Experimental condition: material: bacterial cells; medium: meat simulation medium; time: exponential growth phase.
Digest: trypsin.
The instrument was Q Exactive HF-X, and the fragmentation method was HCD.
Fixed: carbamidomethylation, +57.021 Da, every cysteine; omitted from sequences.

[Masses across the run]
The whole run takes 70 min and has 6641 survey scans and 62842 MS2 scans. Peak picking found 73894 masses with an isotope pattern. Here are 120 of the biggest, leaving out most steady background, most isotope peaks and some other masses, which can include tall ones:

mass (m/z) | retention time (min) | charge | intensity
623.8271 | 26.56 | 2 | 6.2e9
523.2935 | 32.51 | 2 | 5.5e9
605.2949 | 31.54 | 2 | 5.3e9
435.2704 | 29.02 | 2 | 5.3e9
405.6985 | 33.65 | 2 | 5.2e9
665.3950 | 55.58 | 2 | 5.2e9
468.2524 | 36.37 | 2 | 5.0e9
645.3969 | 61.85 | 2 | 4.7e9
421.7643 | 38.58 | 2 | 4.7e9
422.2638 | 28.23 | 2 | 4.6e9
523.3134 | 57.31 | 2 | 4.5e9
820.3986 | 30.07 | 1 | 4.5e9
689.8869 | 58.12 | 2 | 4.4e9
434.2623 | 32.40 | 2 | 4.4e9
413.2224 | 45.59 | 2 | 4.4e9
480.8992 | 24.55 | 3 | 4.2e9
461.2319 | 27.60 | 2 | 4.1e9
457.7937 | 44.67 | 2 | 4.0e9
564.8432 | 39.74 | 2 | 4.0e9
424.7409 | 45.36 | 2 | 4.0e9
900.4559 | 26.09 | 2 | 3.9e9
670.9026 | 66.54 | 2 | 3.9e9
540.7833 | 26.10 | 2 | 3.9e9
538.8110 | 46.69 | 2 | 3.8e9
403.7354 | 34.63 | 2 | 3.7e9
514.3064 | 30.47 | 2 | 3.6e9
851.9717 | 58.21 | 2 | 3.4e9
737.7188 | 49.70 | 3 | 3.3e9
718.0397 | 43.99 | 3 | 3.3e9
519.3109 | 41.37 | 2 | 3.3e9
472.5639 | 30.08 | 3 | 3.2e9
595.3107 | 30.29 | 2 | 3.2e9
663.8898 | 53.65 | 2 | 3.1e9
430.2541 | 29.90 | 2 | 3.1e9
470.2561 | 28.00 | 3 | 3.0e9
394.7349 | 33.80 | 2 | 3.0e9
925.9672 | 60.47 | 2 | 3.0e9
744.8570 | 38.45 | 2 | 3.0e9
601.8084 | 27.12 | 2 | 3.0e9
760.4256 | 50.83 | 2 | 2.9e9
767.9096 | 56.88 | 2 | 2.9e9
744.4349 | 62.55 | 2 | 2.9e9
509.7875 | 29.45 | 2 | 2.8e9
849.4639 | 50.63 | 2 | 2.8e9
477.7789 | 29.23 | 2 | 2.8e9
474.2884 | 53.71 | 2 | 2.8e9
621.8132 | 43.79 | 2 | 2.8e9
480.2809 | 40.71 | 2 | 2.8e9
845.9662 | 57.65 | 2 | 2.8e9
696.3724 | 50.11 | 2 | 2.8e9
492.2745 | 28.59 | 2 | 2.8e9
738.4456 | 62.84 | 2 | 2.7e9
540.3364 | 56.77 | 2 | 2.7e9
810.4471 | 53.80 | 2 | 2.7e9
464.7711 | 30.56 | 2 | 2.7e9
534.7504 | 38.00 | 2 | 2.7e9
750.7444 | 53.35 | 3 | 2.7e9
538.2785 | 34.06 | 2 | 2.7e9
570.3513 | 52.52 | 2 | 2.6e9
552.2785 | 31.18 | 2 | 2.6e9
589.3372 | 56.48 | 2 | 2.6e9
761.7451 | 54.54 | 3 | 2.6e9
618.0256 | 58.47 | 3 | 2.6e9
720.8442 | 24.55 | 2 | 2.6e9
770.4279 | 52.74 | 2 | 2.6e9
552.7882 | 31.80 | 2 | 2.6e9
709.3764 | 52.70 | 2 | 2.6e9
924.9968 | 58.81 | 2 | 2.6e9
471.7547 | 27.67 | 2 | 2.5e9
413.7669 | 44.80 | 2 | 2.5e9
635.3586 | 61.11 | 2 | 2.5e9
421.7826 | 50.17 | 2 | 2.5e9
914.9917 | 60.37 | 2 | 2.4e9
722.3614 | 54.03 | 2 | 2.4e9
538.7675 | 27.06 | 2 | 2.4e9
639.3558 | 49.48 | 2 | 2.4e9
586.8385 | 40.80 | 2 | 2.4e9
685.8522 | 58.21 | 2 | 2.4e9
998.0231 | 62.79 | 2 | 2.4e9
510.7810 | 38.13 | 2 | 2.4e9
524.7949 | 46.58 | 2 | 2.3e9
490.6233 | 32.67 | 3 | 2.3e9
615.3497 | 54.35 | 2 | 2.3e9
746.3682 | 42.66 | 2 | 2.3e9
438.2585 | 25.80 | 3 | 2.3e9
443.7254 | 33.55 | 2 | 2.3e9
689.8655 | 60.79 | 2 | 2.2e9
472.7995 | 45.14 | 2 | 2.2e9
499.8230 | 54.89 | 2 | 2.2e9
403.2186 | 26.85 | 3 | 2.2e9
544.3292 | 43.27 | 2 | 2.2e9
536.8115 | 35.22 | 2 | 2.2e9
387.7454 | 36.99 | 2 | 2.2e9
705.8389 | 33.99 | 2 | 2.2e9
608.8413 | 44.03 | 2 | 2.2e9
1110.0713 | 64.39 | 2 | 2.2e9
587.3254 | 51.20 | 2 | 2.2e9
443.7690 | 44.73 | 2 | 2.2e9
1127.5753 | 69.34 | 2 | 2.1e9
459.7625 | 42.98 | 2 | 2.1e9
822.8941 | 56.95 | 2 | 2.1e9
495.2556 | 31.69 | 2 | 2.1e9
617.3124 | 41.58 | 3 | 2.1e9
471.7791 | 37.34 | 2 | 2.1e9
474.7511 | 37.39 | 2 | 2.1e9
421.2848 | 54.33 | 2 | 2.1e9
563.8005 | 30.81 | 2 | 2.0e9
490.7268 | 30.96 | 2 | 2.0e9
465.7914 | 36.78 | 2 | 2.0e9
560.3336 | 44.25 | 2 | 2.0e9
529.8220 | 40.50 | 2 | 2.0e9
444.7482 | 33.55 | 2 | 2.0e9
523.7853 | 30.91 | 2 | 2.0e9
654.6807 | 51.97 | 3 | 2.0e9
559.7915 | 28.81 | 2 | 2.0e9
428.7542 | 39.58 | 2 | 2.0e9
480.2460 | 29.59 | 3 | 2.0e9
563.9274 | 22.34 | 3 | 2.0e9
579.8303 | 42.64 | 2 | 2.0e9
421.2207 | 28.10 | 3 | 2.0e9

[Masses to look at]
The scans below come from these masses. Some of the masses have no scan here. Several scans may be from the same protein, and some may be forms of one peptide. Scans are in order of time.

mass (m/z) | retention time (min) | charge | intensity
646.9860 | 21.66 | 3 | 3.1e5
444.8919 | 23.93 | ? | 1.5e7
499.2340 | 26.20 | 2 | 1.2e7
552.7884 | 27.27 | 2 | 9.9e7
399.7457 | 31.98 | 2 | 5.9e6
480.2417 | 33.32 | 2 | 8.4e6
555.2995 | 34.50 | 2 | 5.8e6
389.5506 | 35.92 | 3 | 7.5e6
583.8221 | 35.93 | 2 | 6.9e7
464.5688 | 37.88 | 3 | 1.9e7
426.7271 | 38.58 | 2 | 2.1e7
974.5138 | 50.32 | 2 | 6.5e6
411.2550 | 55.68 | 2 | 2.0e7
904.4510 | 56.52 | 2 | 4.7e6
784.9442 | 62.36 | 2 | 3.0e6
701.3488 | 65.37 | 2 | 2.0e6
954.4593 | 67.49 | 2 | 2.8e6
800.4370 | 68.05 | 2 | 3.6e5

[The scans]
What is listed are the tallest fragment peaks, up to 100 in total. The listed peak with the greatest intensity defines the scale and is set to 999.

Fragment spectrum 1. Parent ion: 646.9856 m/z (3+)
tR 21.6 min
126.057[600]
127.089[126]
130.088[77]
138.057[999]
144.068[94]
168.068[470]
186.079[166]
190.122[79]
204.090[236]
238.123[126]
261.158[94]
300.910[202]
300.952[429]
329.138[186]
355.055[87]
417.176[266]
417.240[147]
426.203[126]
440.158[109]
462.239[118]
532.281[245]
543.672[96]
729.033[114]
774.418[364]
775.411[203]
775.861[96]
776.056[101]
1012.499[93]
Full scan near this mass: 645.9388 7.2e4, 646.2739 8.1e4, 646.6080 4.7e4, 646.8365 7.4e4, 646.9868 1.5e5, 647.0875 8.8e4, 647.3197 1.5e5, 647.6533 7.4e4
Suggested sequence: no confident match

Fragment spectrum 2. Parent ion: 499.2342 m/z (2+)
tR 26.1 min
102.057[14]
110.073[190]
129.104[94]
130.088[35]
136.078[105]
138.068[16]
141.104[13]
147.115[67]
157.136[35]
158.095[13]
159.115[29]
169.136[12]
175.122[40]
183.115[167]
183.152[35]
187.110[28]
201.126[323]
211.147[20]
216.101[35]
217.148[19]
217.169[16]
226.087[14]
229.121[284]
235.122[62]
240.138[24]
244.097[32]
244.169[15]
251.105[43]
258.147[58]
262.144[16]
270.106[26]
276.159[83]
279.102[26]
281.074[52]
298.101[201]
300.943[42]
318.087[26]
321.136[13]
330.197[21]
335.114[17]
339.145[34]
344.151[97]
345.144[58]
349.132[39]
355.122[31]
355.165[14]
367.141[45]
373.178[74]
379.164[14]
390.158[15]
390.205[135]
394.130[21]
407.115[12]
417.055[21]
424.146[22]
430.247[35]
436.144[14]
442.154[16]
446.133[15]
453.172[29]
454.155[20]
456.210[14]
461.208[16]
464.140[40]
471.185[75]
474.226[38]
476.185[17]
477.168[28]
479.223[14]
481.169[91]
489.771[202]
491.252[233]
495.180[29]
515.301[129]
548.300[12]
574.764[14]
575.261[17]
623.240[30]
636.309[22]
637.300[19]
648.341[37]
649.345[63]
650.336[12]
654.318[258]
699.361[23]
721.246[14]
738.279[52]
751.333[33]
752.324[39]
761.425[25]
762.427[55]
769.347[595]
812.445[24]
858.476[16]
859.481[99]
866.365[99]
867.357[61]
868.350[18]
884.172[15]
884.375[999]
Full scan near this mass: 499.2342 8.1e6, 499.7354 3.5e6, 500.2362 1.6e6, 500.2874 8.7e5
Suggested sequence: IDDYTNEK
Reliability: very high
From: VOC family protein (RAK27_00425, A0AAW9K155)
Annotated peaks:
147.12 → y1
276.16 → y2
390.21 → y3
491.25 → y4
654.32 → y5
769.35 → y6
884.38 → y7
229.12 → b2
344.15 → b3
129.10 → y1-H2O
130.09 → y1-NH3
258.15 → y2-H2O
373.18 → y3-NH3
474.23 → y4-NH3
636.31 → y5-H2O
751.33 → y6-H2O
752.32 → y6-NH3
866.37 → y7-H2O
201.13 → a2
216.10 → internal TN
226.09 → internal NE-H2O
244.10 → internal NE
251.11 → internal DY-CO
279.10 → internal DY
345.14 → internal TNE
379.16 → internal YTN
394.13 → internal DDY
495.18 → internal DDYT
102.06 → E immonium
136.08 → Y immonium

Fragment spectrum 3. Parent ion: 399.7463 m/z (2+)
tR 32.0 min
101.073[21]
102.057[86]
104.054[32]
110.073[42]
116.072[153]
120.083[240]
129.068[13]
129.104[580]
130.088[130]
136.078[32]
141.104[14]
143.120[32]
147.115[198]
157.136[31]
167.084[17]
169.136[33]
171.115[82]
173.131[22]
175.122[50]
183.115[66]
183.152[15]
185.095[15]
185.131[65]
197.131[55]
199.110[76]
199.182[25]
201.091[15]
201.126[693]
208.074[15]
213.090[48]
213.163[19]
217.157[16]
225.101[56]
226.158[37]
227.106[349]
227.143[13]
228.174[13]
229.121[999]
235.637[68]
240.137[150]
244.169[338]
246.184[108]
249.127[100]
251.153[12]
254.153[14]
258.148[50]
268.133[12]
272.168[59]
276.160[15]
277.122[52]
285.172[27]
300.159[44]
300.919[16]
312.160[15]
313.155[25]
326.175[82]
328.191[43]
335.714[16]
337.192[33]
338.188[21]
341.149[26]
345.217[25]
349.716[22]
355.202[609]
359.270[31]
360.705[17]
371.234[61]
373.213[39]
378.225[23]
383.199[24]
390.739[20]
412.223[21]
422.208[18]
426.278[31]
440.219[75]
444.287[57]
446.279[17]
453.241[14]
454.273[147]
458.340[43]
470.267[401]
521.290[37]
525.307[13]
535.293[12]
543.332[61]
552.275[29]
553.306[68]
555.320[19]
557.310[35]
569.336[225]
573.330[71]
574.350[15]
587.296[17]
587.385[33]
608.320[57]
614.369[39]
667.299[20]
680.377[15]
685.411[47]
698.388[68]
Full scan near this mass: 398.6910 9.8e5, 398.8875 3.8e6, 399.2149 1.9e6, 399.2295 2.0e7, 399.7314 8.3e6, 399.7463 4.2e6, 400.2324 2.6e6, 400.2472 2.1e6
Suggested sequence: DIPNIVK
Reliability: low
From: Acetolactate synthase (ilvB, A0A1D2L3B3, Brochothrix thermosphacta), if the peptide is right
Annotated peaks:
147.12 → y1
246.18 → y2
359.27 → y3
229.12 → b2
326.18 → b3
440.22 → b4
553.31 → b5
129.10 → y1-H2O
130.09 → y1-NH3
228.17 → y2-H2O
422.21 → b4-H2O
535.29 → b5-H2O
201.13 → a2
412.22 → a4
525.31 → a5
390.74 → precursor-H2O 2+

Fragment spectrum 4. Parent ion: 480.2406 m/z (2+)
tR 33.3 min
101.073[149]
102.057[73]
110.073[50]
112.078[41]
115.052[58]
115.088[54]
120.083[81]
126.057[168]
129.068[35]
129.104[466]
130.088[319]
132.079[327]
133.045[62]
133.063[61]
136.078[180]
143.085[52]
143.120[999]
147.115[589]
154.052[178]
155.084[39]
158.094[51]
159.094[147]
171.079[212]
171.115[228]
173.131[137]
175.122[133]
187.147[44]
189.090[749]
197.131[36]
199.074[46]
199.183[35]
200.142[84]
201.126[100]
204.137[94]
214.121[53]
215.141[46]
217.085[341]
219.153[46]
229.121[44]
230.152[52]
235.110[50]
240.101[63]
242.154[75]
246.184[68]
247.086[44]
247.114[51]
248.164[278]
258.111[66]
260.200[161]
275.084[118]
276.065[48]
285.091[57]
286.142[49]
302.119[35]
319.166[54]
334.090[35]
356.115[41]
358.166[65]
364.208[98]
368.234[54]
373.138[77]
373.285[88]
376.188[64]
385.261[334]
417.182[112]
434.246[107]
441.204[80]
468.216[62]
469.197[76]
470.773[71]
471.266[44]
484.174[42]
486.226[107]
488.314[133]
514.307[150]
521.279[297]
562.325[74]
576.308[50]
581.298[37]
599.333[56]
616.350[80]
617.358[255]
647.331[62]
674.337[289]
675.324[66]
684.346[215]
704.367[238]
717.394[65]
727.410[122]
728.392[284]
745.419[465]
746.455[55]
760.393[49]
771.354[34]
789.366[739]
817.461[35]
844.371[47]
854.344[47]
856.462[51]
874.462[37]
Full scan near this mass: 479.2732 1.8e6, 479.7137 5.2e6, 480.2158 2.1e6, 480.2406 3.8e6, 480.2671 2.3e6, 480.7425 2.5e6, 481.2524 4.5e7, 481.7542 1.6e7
Suggested sequence: GIDCEPIR
Reliability: very high
From: VOC family protein (RAK27_00425, A0AAW9K155)
Annotated peaks:
175.12 → y1
385.26 → y3
514.31 → y4
674.34 → y5
789.37 → y6
171.12 → b2
286.14 → b3
158.09 → y1-NH3
368.23 → y3-NH3
771.35 → y6-H2O
143.12 → a2
102.06 → E immonium
133.05 → C(cam) immonium

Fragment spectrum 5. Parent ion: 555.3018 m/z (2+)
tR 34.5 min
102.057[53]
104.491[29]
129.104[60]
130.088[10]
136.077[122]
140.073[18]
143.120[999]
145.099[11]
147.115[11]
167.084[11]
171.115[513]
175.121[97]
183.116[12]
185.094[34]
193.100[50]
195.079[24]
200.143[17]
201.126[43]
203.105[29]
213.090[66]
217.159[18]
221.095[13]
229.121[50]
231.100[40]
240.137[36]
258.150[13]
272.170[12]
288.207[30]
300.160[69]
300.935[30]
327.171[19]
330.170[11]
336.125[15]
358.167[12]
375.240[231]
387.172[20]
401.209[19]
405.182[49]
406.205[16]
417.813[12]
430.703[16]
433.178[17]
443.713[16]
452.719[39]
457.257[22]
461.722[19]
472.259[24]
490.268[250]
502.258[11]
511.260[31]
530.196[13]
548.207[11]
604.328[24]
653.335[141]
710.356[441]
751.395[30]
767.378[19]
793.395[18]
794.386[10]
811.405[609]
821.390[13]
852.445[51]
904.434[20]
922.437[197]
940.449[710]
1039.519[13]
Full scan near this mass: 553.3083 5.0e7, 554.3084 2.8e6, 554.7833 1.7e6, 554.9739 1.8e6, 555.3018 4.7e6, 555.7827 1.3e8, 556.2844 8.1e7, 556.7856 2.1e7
Suggested sequence: EKTFFGQPR
Reliability: high
From: Di-/tripeptide transporter (RAK27_04715, A0AAW9JMX9)
Annotated peaks:
175.12 → y1
272.17 → y2
457.26 → y4
604.33 → y5
751.40 → y6
852.45 → y7
258.15 → b2
653.34 → b5
327.17 → b5 2+
710.36 → b6
240.14 → b2-H2O
821.39 → b7-NH3
102.06 → a1
Apparently also in the isolation window: AVETGYDSIR (2+, m/z 555.78): b2 171.12, y2 288.21, b3 300.16, y3 375.24, b4 401.21, y4 490.27, y7 811.41, y8 940.45, y9 1039.52

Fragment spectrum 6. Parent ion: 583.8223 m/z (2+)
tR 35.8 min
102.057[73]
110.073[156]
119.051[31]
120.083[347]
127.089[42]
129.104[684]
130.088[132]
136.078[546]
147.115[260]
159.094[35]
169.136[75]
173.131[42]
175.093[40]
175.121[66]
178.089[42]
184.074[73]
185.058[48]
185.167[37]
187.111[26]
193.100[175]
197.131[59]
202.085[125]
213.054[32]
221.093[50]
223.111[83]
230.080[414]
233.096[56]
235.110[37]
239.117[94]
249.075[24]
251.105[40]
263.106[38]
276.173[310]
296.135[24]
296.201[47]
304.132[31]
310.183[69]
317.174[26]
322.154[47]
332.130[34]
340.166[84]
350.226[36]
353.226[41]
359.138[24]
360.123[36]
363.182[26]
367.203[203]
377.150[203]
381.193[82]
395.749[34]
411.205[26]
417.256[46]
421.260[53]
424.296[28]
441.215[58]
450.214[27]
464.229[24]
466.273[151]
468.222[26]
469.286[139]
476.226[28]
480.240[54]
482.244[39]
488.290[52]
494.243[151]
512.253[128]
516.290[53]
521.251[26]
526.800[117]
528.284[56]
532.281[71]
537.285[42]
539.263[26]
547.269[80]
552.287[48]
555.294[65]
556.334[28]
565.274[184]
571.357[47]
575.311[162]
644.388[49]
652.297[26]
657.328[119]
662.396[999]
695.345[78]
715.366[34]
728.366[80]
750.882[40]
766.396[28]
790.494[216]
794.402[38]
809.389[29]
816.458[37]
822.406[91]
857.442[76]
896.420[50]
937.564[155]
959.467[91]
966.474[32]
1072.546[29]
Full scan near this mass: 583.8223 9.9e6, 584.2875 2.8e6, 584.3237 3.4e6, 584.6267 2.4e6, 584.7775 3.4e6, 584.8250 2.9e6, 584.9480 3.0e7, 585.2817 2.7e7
Suggested sequence: NDFKPVVGYK
Reliability: very high
From: SRPBCC domain-containing protein (RAK27_13195, A0AAW9KBR0)
Annotated peaks:
147.12 → y1
310.18 → y2
367.20 → y3
466.27 → y4
662.40 → y6
790.49 → y7
395.75 → y7 2+
937.56 → y8
469.29 → y8 2+
526.80 → y9 2+
230.08 → b2
377.15 → b3
129.10 → y1-H2O
130.09 → y1-NH3
213.05 → b2-NH3
359.14 → b3-H2O
360.12 → b3-NH3
202.09 → a2
575.31 → precursor-NH3 2+
169.14 → internal PV-CO
193.10 → internal GY-CO
197.13 → internal PV
221.09 → internal GY
235.11 → internal DF-CO
263.11 → internal DF
276.17 → internal FK
296.20 → internal PVV
353.23 → internal PVVG
424.30 → internal KPVV
516.29 → internal PVVGY
120.08 → F immonium
136.08 → Y immonium

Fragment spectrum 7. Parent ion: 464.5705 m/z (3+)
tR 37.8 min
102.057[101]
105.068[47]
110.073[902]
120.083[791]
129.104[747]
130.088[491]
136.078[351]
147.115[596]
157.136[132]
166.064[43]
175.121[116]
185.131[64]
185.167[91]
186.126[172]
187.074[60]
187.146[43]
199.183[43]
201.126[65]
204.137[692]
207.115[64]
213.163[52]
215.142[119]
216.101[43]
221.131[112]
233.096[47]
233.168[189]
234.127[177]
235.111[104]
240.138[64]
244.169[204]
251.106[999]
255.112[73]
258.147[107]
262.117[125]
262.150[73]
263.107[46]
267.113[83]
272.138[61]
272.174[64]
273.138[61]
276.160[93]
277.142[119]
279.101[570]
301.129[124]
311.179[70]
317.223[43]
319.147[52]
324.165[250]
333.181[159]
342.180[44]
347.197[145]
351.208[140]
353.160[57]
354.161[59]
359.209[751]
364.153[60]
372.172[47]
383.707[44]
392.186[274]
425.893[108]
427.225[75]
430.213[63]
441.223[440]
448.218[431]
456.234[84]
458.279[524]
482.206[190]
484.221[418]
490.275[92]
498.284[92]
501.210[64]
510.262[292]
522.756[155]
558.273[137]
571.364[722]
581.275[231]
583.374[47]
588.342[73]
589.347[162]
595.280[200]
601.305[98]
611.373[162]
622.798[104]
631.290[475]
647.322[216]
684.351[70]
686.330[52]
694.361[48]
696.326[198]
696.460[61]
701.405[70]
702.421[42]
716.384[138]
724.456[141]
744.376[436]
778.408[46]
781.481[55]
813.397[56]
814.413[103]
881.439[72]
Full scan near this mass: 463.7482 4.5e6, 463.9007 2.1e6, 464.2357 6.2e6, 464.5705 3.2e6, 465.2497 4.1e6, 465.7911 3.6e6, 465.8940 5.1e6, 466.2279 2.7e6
Suggested sequence: DRPDFIHYAEK picked at isotope +1
Reliability: very high
From: DUF1295 domain-containing protein (RAK27_03740, A0AAW9JMX1)
Annotated peaks:
147.12 → y1
276.16 → y2
347.20 → y3
510.26 → y4
647.32 → y5
324.17 → y5 2+
425.89 → y10 3+
272.14 → b2
484.22 → b4
631.29 → b5
744.38 → b6
881.44 → b7
441.22 → b7 2+
522.76 → b8 2+
558.27 → b9 2+
622.80 → b10 2+
129.10 → y1-H2O
130.09 → y1-NH3
258.15 → y2-H2O
255.11 → b2-NH3
716.38 → a6
364.15 → internal YAE
372.17 → internal HYA
102.06 → E immonium
110.07 → H immonium
120.08 → F immonium
136.08 → Y immonium

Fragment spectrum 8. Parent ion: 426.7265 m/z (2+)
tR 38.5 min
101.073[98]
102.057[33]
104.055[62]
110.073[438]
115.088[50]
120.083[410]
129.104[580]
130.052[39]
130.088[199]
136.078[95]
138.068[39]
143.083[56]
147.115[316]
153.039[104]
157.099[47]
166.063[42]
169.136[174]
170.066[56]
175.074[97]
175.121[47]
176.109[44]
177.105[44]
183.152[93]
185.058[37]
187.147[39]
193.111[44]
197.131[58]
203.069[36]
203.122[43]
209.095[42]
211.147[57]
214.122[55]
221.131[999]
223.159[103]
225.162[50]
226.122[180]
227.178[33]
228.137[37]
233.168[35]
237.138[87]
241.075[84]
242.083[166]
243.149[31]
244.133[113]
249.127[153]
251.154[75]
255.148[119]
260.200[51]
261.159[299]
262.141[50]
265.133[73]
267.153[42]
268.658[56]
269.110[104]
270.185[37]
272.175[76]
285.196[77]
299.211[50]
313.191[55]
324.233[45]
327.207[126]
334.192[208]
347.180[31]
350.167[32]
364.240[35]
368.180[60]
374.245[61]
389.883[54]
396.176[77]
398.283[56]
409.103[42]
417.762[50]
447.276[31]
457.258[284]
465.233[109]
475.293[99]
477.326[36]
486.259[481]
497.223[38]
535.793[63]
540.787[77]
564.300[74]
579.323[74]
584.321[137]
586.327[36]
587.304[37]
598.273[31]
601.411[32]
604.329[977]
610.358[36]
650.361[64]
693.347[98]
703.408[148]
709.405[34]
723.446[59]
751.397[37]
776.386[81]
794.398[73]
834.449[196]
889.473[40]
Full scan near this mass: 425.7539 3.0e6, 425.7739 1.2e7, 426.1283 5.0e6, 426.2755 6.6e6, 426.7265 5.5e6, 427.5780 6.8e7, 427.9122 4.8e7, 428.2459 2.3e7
Against scan 5, the neutral mass is about 257.15 Da lighter. Shared peaks include scan 5's y1, y2, y4, y5 and y6.
Suggested sequence: TFFGQPR
Reliability: very high
From: Di-/tripeptide transporter (RAK27_04715, A0AAW9JMX9)
Annotated peaks:
175.12 → y1
272.18 → y2
457.26 → y4
604.33 → y5
751.40 → y6
249.13 → b2
255.15 → y2-NH3
587.30 → y5-NH3
221.13 → a2
101.07 → Q immonium
120.08 → F immonium
Apparently also in the isolation window: IPVHMVETINK (3+, m/z 427.58): y1 147.12, b2 211.15, y2 261.16, y3 374.25, b4 447.28, y4 475.29, y6 703.41, y7 834.45

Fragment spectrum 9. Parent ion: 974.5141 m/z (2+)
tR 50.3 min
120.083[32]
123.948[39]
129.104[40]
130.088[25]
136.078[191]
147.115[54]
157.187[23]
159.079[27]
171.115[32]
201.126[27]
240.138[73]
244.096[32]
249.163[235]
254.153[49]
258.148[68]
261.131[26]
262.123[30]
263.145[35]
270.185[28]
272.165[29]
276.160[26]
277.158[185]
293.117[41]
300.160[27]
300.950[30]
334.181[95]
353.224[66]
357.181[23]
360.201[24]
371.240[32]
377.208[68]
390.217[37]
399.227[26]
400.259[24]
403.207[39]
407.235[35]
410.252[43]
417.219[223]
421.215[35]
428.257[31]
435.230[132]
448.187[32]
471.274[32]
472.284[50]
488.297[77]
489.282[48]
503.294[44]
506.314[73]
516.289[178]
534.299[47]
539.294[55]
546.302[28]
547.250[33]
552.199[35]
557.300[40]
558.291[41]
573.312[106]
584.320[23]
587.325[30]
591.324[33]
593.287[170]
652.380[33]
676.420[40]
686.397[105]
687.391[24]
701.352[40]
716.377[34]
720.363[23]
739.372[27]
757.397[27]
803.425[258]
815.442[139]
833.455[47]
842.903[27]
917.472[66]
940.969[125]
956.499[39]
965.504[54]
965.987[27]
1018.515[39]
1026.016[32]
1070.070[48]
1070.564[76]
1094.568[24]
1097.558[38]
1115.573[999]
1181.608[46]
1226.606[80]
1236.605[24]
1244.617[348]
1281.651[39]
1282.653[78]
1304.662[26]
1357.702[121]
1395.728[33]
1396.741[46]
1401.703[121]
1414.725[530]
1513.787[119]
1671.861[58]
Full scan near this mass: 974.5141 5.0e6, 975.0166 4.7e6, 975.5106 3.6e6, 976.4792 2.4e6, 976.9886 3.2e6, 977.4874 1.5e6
Suggested sequence: YLGTVGLEPTNPISETEK
Reliability: very high
From: Di-/tripeptide transporter (RAK27_04715, A0AAW9JMX9)
Annotated peaks:
147.12 → y1
276.16 → y2
377.21 → y3
593.29 → y5
803.43 → y7
917.47 → y8
1018.52 → y9
1115.57 → y10
558.29 → y10 2+
1244.62 → y11
1357.70 → y12
1414.73 → y13
1513.79 → y14
757.40 → y14 2+
1671.86 → y16
277.16 → b2
334.18 → b3
435.23 → b4
534.30 → b5
591.32 → b6
833.46 → b8
129.10 → y1-H2O
130.09 → y1-NH3
258.15 → y2-H2O
1097.56 → y10-H2O
1226.61 → y11-H2O
417.22 → b4-H2O
516.29 → b5-H2O
573.31 → b6-H2O
686.40 → b7-H2O
815.44 → b8-H2O
249.16 → a2
407.24 → a4
965.50 → precursor-H2O 2+
965.99 → precursor-NH3 2+
159.08 → internal GT
171.12 → internal LG
201.13 → internal TV
254.15 → internal LGT-H2O
270.19 → internal VGL
272.17 → internal LGT
300.16 → internal GLE
399.23 → internal VGLE
136.08 → Y immonium

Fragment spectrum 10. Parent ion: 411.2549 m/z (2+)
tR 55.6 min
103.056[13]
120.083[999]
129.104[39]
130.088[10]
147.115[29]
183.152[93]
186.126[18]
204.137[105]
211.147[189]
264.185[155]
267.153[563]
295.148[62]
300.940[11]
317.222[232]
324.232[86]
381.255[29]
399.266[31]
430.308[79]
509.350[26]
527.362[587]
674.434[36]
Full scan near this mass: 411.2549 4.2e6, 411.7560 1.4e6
Suggested sequence: FFPLLGK
Reliability: very high
From: DUF1295 domain-containing protein (RAK27_03740, A0AAW9JMX1)
Annotated peaks:
147.12 → y1
204.14 → y2
317.22 → y3
430.31 → y4
527.36 → y5
264.19 → y5 2+
674.43 → y6
295.15 → b2
129.10 → y1-H2O
130.09 → y1-NH3
186.13 → y2-H2O
267.15 → a2
183.15 → internal PL-CO
211.15 → internal PL
324.23 → internal PLL
381.26 → internal PLLG
120.08 → F immonium

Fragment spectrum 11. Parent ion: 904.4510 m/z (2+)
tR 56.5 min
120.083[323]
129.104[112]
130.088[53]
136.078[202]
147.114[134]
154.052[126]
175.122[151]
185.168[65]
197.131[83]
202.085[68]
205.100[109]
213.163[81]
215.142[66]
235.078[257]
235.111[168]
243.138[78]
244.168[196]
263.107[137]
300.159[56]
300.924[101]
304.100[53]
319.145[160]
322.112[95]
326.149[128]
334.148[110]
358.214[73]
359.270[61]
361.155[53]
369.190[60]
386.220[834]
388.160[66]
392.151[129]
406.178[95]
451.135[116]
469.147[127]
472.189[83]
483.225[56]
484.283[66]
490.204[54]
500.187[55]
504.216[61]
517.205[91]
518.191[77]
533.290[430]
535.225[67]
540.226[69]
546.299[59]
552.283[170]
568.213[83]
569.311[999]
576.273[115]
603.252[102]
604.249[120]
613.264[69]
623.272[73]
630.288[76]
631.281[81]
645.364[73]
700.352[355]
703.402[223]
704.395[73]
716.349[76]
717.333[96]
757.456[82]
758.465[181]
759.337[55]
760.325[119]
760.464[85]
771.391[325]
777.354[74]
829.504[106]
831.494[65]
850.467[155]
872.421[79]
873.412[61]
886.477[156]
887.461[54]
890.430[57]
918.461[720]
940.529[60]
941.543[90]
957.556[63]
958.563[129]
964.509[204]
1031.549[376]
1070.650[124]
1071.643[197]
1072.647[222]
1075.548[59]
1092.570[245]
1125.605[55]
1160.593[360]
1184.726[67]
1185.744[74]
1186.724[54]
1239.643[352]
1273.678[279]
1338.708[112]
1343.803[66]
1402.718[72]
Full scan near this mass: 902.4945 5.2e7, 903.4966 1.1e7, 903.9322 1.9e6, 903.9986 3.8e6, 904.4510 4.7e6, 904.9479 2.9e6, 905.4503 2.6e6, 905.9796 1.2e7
Suggested sequence: FGNSELEIFAMPNNPK
Reliability: very high
From: VOC family protein (RAK27_00425, A0AAW9K155)
Annotated peaks:
147.11 → y1
244.17 → y2
358.21 → y3
569.31 → y5
700.35 → y6
771.39 → y7
918.46 → y8
1031.55 → y9
1160.59 → y10
1273.68 → y11
1402.72 → y12
205.10 → b2
319.15 → b3
406.18 → b4
535.23 → b5
777.35 → b7
890.43 → b8
129.10 → y1-H2O
130.09 → y1-NH3
552.28 → y5-NH3
517.21 → b5-H2O
518.19 → b5-NH3
631.28 → b6-NH3
759.34 → b7-H2O
760.33 → b7-NH3
872.42 → b8-H2O
873.41 → b8-NH3
326.15 → internal PNN
120.08 → F immonium

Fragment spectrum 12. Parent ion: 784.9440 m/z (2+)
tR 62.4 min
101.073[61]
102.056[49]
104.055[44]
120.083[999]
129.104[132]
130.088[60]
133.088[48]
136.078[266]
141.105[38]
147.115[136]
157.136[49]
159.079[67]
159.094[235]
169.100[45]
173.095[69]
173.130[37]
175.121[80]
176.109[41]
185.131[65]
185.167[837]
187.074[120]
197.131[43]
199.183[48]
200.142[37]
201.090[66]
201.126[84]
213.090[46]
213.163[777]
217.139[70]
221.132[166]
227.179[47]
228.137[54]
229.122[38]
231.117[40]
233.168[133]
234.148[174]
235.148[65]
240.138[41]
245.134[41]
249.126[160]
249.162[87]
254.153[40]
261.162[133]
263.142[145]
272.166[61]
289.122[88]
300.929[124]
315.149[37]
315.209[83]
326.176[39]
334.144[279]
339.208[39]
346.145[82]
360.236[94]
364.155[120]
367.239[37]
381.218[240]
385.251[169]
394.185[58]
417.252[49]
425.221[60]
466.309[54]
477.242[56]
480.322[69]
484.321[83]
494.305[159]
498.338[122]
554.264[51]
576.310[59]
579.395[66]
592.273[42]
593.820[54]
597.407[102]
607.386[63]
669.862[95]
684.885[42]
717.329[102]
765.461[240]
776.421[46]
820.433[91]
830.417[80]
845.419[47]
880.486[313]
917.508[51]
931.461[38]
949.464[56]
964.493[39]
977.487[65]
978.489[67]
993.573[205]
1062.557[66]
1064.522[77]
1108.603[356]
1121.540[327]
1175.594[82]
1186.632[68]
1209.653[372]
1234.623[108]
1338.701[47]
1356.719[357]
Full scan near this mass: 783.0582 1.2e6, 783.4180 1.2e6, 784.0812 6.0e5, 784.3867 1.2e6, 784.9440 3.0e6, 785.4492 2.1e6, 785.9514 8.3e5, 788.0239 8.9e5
Suggested sequence: VLFTDLDGTILFSK
Reliability: very high
From: HAD hydrolase family protein (RAK27_13160, A0AAW9K8P2)
Annotated peaks:
147.12 → y1
234.15 → y2
381.22 → y3
494.31 → y4
607.39 → y5
765.46 → y7
880.49 → y8
993.57 → y9
1108.60 → y10
1209.65 → y11
1356.72 → y12
213.16 → b2
360.24 → b3
576.31 → b5
129.10 → y1-H2O
130.09 → y1-NH3
1338.70 → y12-H2O
669.86 → y12-H2O 2+
185.17 → a2
159.08 → internal GT
199.18 → internal IL-CO
201.13 → internal DL-CO
221.13 → internal FT-CO
227.18 → internal IL
229.12 → internal DL
231.12 → internal FT-H2O
233.17 → internal LF-CO
249.13 → internal FT
254.15 → internal GTI-H2O
261.16 → internal LF
272.17 → internal GTI
346.15 → internal FTD-H2O
364.16 → internal FTD
385.25 → internal GTIL
477.24 → internal LFTD
120.08 → F immonium
Apparently also in the isolation window: DAFLGSFLYEYSR (2+, m/z 784.38): y1 175.12, b2 187.07, b3 334.14, y3 425.22, y4 554.26, y5 717.33, y6 830.42, y7 977.49, y8 1064.52, y9 1121.54, y10 1234.62

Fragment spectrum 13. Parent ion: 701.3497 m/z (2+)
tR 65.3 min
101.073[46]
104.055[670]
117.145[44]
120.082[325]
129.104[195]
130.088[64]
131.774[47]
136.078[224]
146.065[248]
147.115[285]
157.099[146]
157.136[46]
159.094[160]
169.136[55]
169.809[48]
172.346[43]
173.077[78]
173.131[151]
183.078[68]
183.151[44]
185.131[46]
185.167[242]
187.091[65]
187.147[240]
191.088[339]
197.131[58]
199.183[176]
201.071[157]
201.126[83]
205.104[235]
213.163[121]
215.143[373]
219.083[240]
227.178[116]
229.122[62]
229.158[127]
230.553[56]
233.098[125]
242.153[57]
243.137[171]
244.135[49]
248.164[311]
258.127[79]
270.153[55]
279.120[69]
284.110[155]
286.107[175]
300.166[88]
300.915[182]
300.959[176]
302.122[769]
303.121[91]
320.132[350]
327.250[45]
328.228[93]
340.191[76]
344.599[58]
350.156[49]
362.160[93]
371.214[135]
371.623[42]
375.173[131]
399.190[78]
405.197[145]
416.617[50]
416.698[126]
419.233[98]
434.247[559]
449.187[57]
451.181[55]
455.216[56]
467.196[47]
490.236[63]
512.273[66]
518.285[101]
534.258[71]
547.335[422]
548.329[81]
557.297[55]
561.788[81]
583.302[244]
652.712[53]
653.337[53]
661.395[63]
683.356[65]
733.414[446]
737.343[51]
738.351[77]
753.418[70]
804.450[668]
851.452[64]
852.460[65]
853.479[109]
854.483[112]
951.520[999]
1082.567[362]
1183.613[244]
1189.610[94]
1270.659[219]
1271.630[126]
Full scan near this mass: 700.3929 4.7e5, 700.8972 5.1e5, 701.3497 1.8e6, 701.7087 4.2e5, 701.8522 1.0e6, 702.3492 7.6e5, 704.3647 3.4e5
Suggested sequence: MSTMFAWLWTK
Reliability: very high
From: Di-/tripeptide transporter (RAK27_04715, A0AAW9JMX9)
Annotated peaks:
147.12 → y1
248.16 → y2
434.25 → y3
547.34 → y4
733.41 → y5
804.45 → y6
951.52 → y7
1082.57 → y8
1183.61 → y9
219.08 → b2
320.13 → b3
129.10 → y1-H2O
130.09 → y1-NH3
583.30 → y9-H2O 2+
201.07 → b2-H2O
302.12 → b3-H2O
191.09 → a2
205.10 → internal TM-CO
233.10 → internal TM
258.13 → internal AW
279.12 → internal MF
350.16 → internal MFA
371.21 → internal AWL
405.20 → internal FAW
518.29 → internal FAWL
557.30 → internal AWLW
104.06 → M immonium
120.08 → F immonium
159.09 → W immonium

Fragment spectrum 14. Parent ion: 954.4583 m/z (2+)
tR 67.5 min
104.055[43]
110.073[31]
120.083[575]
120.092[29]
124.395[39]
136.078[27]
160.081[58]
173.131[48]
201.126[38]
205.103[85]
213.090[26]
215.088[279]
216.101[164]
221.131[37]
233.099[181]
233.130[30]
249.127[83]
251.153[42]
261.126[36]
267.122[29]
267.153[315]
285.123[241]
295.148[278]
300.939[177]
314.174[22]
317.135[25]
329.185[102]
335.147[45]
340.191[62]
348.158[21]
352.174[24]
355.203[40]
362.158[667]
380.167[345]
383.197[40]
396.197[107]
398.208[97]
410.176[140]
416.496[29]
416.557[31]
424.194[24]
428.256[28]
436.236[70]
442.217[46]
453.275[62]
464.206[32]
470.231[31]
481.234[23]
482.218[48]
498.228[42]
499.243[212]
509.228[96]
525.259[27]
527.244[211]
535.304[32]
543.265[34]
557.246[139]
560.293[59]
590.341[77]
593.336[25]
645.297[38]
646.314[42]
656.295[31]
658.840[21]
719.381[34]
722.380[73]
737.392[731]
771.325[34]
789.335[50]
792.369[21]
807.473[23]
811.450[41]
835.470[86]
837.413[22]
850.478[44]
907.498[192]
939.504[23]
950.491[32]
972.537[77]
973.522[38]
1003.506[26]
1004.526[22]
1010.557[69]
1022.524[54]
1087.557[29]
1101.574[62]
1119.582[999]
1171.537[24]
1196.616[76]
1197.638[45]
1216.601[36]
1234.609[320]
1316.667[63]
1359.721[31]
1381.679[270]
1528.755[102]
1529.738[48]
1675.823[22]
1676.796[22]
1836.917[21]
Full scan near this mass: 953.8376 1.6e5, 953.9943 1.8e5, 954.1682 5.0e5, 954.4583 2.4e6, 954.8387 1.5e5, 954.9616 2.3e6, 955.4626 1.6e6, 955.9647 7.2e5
Suggested sequence: MTFFFDPDGLPLELHE
Reliability: very high
From: VOC family protein (RAK27_00425, A0AAW9K155)
Annotated peaks:
285.12 → y2
398.21 → y3
737.39 → y6
850.48 → y7
907.50 → y8
1022.52 → y9
1119.58 → y10
560.29 → y10 2+
1234.61 → y11
1381.68 → y12
1528.76 → y13
1675.82 → y14
233.10 → b2
380.17 → b3
527.24 → b4
789.34 → b6
1171.54 → b10
719.38 → y6-H2O
1004.53 → y9-H2O
1101.57 → y10-H2O
1216.60 → y11-H2O
215.09 → b2-H2O
362.16 → b3-H2O
509.23 → b4-H2O
656.30 → b5-H2O
771.33 → b6-H2O
205.10 → a2
352.17 → a3
499.24 → a4
213.09 → internal DP
221.13 → internal TF-CO
249.13 → internal TF
251.15 → internal LH
267.15 → internal FF-CO
295.15 → internal FF
340.19 → internal PLE
383.20 → internal PDGL
396.20 → internal TFF
410.18 → internal FFD
442.22 → internal FFF
453.28 → internal LPLE
543.27 → internal TFFF
557.25 → internal FFFD
593.34 → internal PDGLPL
104.06 → M immonium
110.07 → H immonium
120.08 → F immonium

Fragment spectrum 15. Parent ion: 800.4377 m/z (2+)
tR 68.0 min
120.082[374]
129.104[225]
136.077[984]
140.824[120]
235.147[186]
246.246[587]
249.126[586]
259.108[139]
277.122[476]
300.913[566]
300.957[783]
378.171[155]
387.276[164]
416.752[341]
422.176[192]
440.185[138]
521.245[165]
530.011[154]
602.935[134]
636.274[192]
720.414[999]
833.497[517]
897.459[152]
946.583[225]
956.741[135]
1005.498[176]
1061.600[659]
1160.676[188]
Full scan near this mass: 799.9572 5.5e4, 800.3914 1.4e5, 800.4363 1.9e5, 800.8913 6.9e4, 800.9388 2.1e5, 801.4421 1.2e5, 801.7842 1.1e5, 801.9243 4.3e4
Suggested sequence: EFYVDLLGFEVIR
Reliability: very high
From: VOC family protein (RAK27_00425, A0AAW9K155)
Annotated peaks:
387.28 → y3
720.41 → y6
833.50 → y7
946.58 → y8
1061.60 → y9
1160.68 → y10
277.12 → b2
440.19 → b3
259.11 → b2-H2O
422.18 → b3-H2O
521.25 → b4-H2O
636.27 → b5-H2O
249.13 → a2
378.17 → internal YVD
120.08 → F immonium
136.08 → Y immonium

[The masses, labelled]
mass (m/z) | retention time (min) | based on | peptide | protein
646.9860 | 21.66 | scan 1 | unassigned | -
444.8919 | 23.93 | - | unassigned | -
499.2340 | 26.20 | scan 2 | IDDYTNEK | VOC family protein (A0AAW9K155)
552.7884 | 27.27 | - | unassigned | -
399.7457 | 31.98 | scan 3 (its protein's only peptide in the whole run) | DIPNIVK (uncertain) | ilvB, if the peptide is right (rests on one peptide)
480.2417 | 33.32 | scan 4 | GIDCEPIR | VOC family protein (A0AAW9K155)
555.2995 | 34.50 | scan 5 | EKTFFGQPR | Di-/tripeptide transporter (A0AAW9JMX9)
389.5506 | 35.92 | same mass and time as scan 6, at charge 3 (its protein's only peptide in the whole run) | NDFKPVVGYK | SRPBCC domain-containing protein (A0AAW9KBR0) (rests on one peptide)
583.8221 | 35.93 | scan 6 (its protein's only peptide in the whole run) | NDFKPVVGYK | SRPBCC domain-containing protein (A0AAW9KBR0) (rests on one peptide)
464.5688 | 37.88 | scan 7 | DRPDFIHYAEK picked at isotope +1 | DUF1295 domain-containing protein (A0AAW9JMX1)
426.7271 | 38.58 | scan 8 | TFFGQPR | Di-/tripeptide transporter (A0AAW9JMX9)
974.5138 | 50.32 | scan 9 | YLGTVGLEPTNPISETEK | Di-/tripeptide transporter (A0AAW9JMX9)
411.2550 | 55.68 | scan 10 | FFPLLGK | DUF1295 domain-containing protein (A0AAW9JMX1)
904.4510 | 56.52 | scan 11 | FGNSELEIFAMPNNPK | VOC family protein (A0AAW9K155)
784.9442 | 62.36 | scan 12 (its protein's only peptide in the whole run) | VLFTDLDGTILFSK | HAD hydrolase family protein (A0AAW9K8P2) (rests on one peptide)
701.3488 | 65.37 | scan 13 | MSTMFAWLWTK | Di-/tripeptide transporter (A0AAW9JMX9)
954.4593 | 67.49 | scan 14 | MTFFFDPDGLPLELHE | VOC family protein (A0AAW9K155)
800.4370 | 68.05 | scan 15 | EFYVDLLGFEVIR | VOC family protein (A0AAW9K155)

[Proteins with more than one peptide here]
- Scans 2, 4, 11, 14 and 15: 5 peptides of VOC family protein (RAK27_00425, A0AAW9K155). These scans cover residues 21-33, 49-64 and 95-126 of its 126 residues.
- Scans 5, 8, 9 and 13: 4 peptides of Di-/tripeptide transporter (RAK27_04715, A0AAW9JMX9). These scans cover residues 10-18, 205-222 and 344-354 of its 492 residues.
- Scans 7 and 10: 2 peptides of DUF1295 domain-containing protein (RAK27_03740, A0AAW9JMX1). These scans cover residues 236-246 and 250-256 of its 259 residues.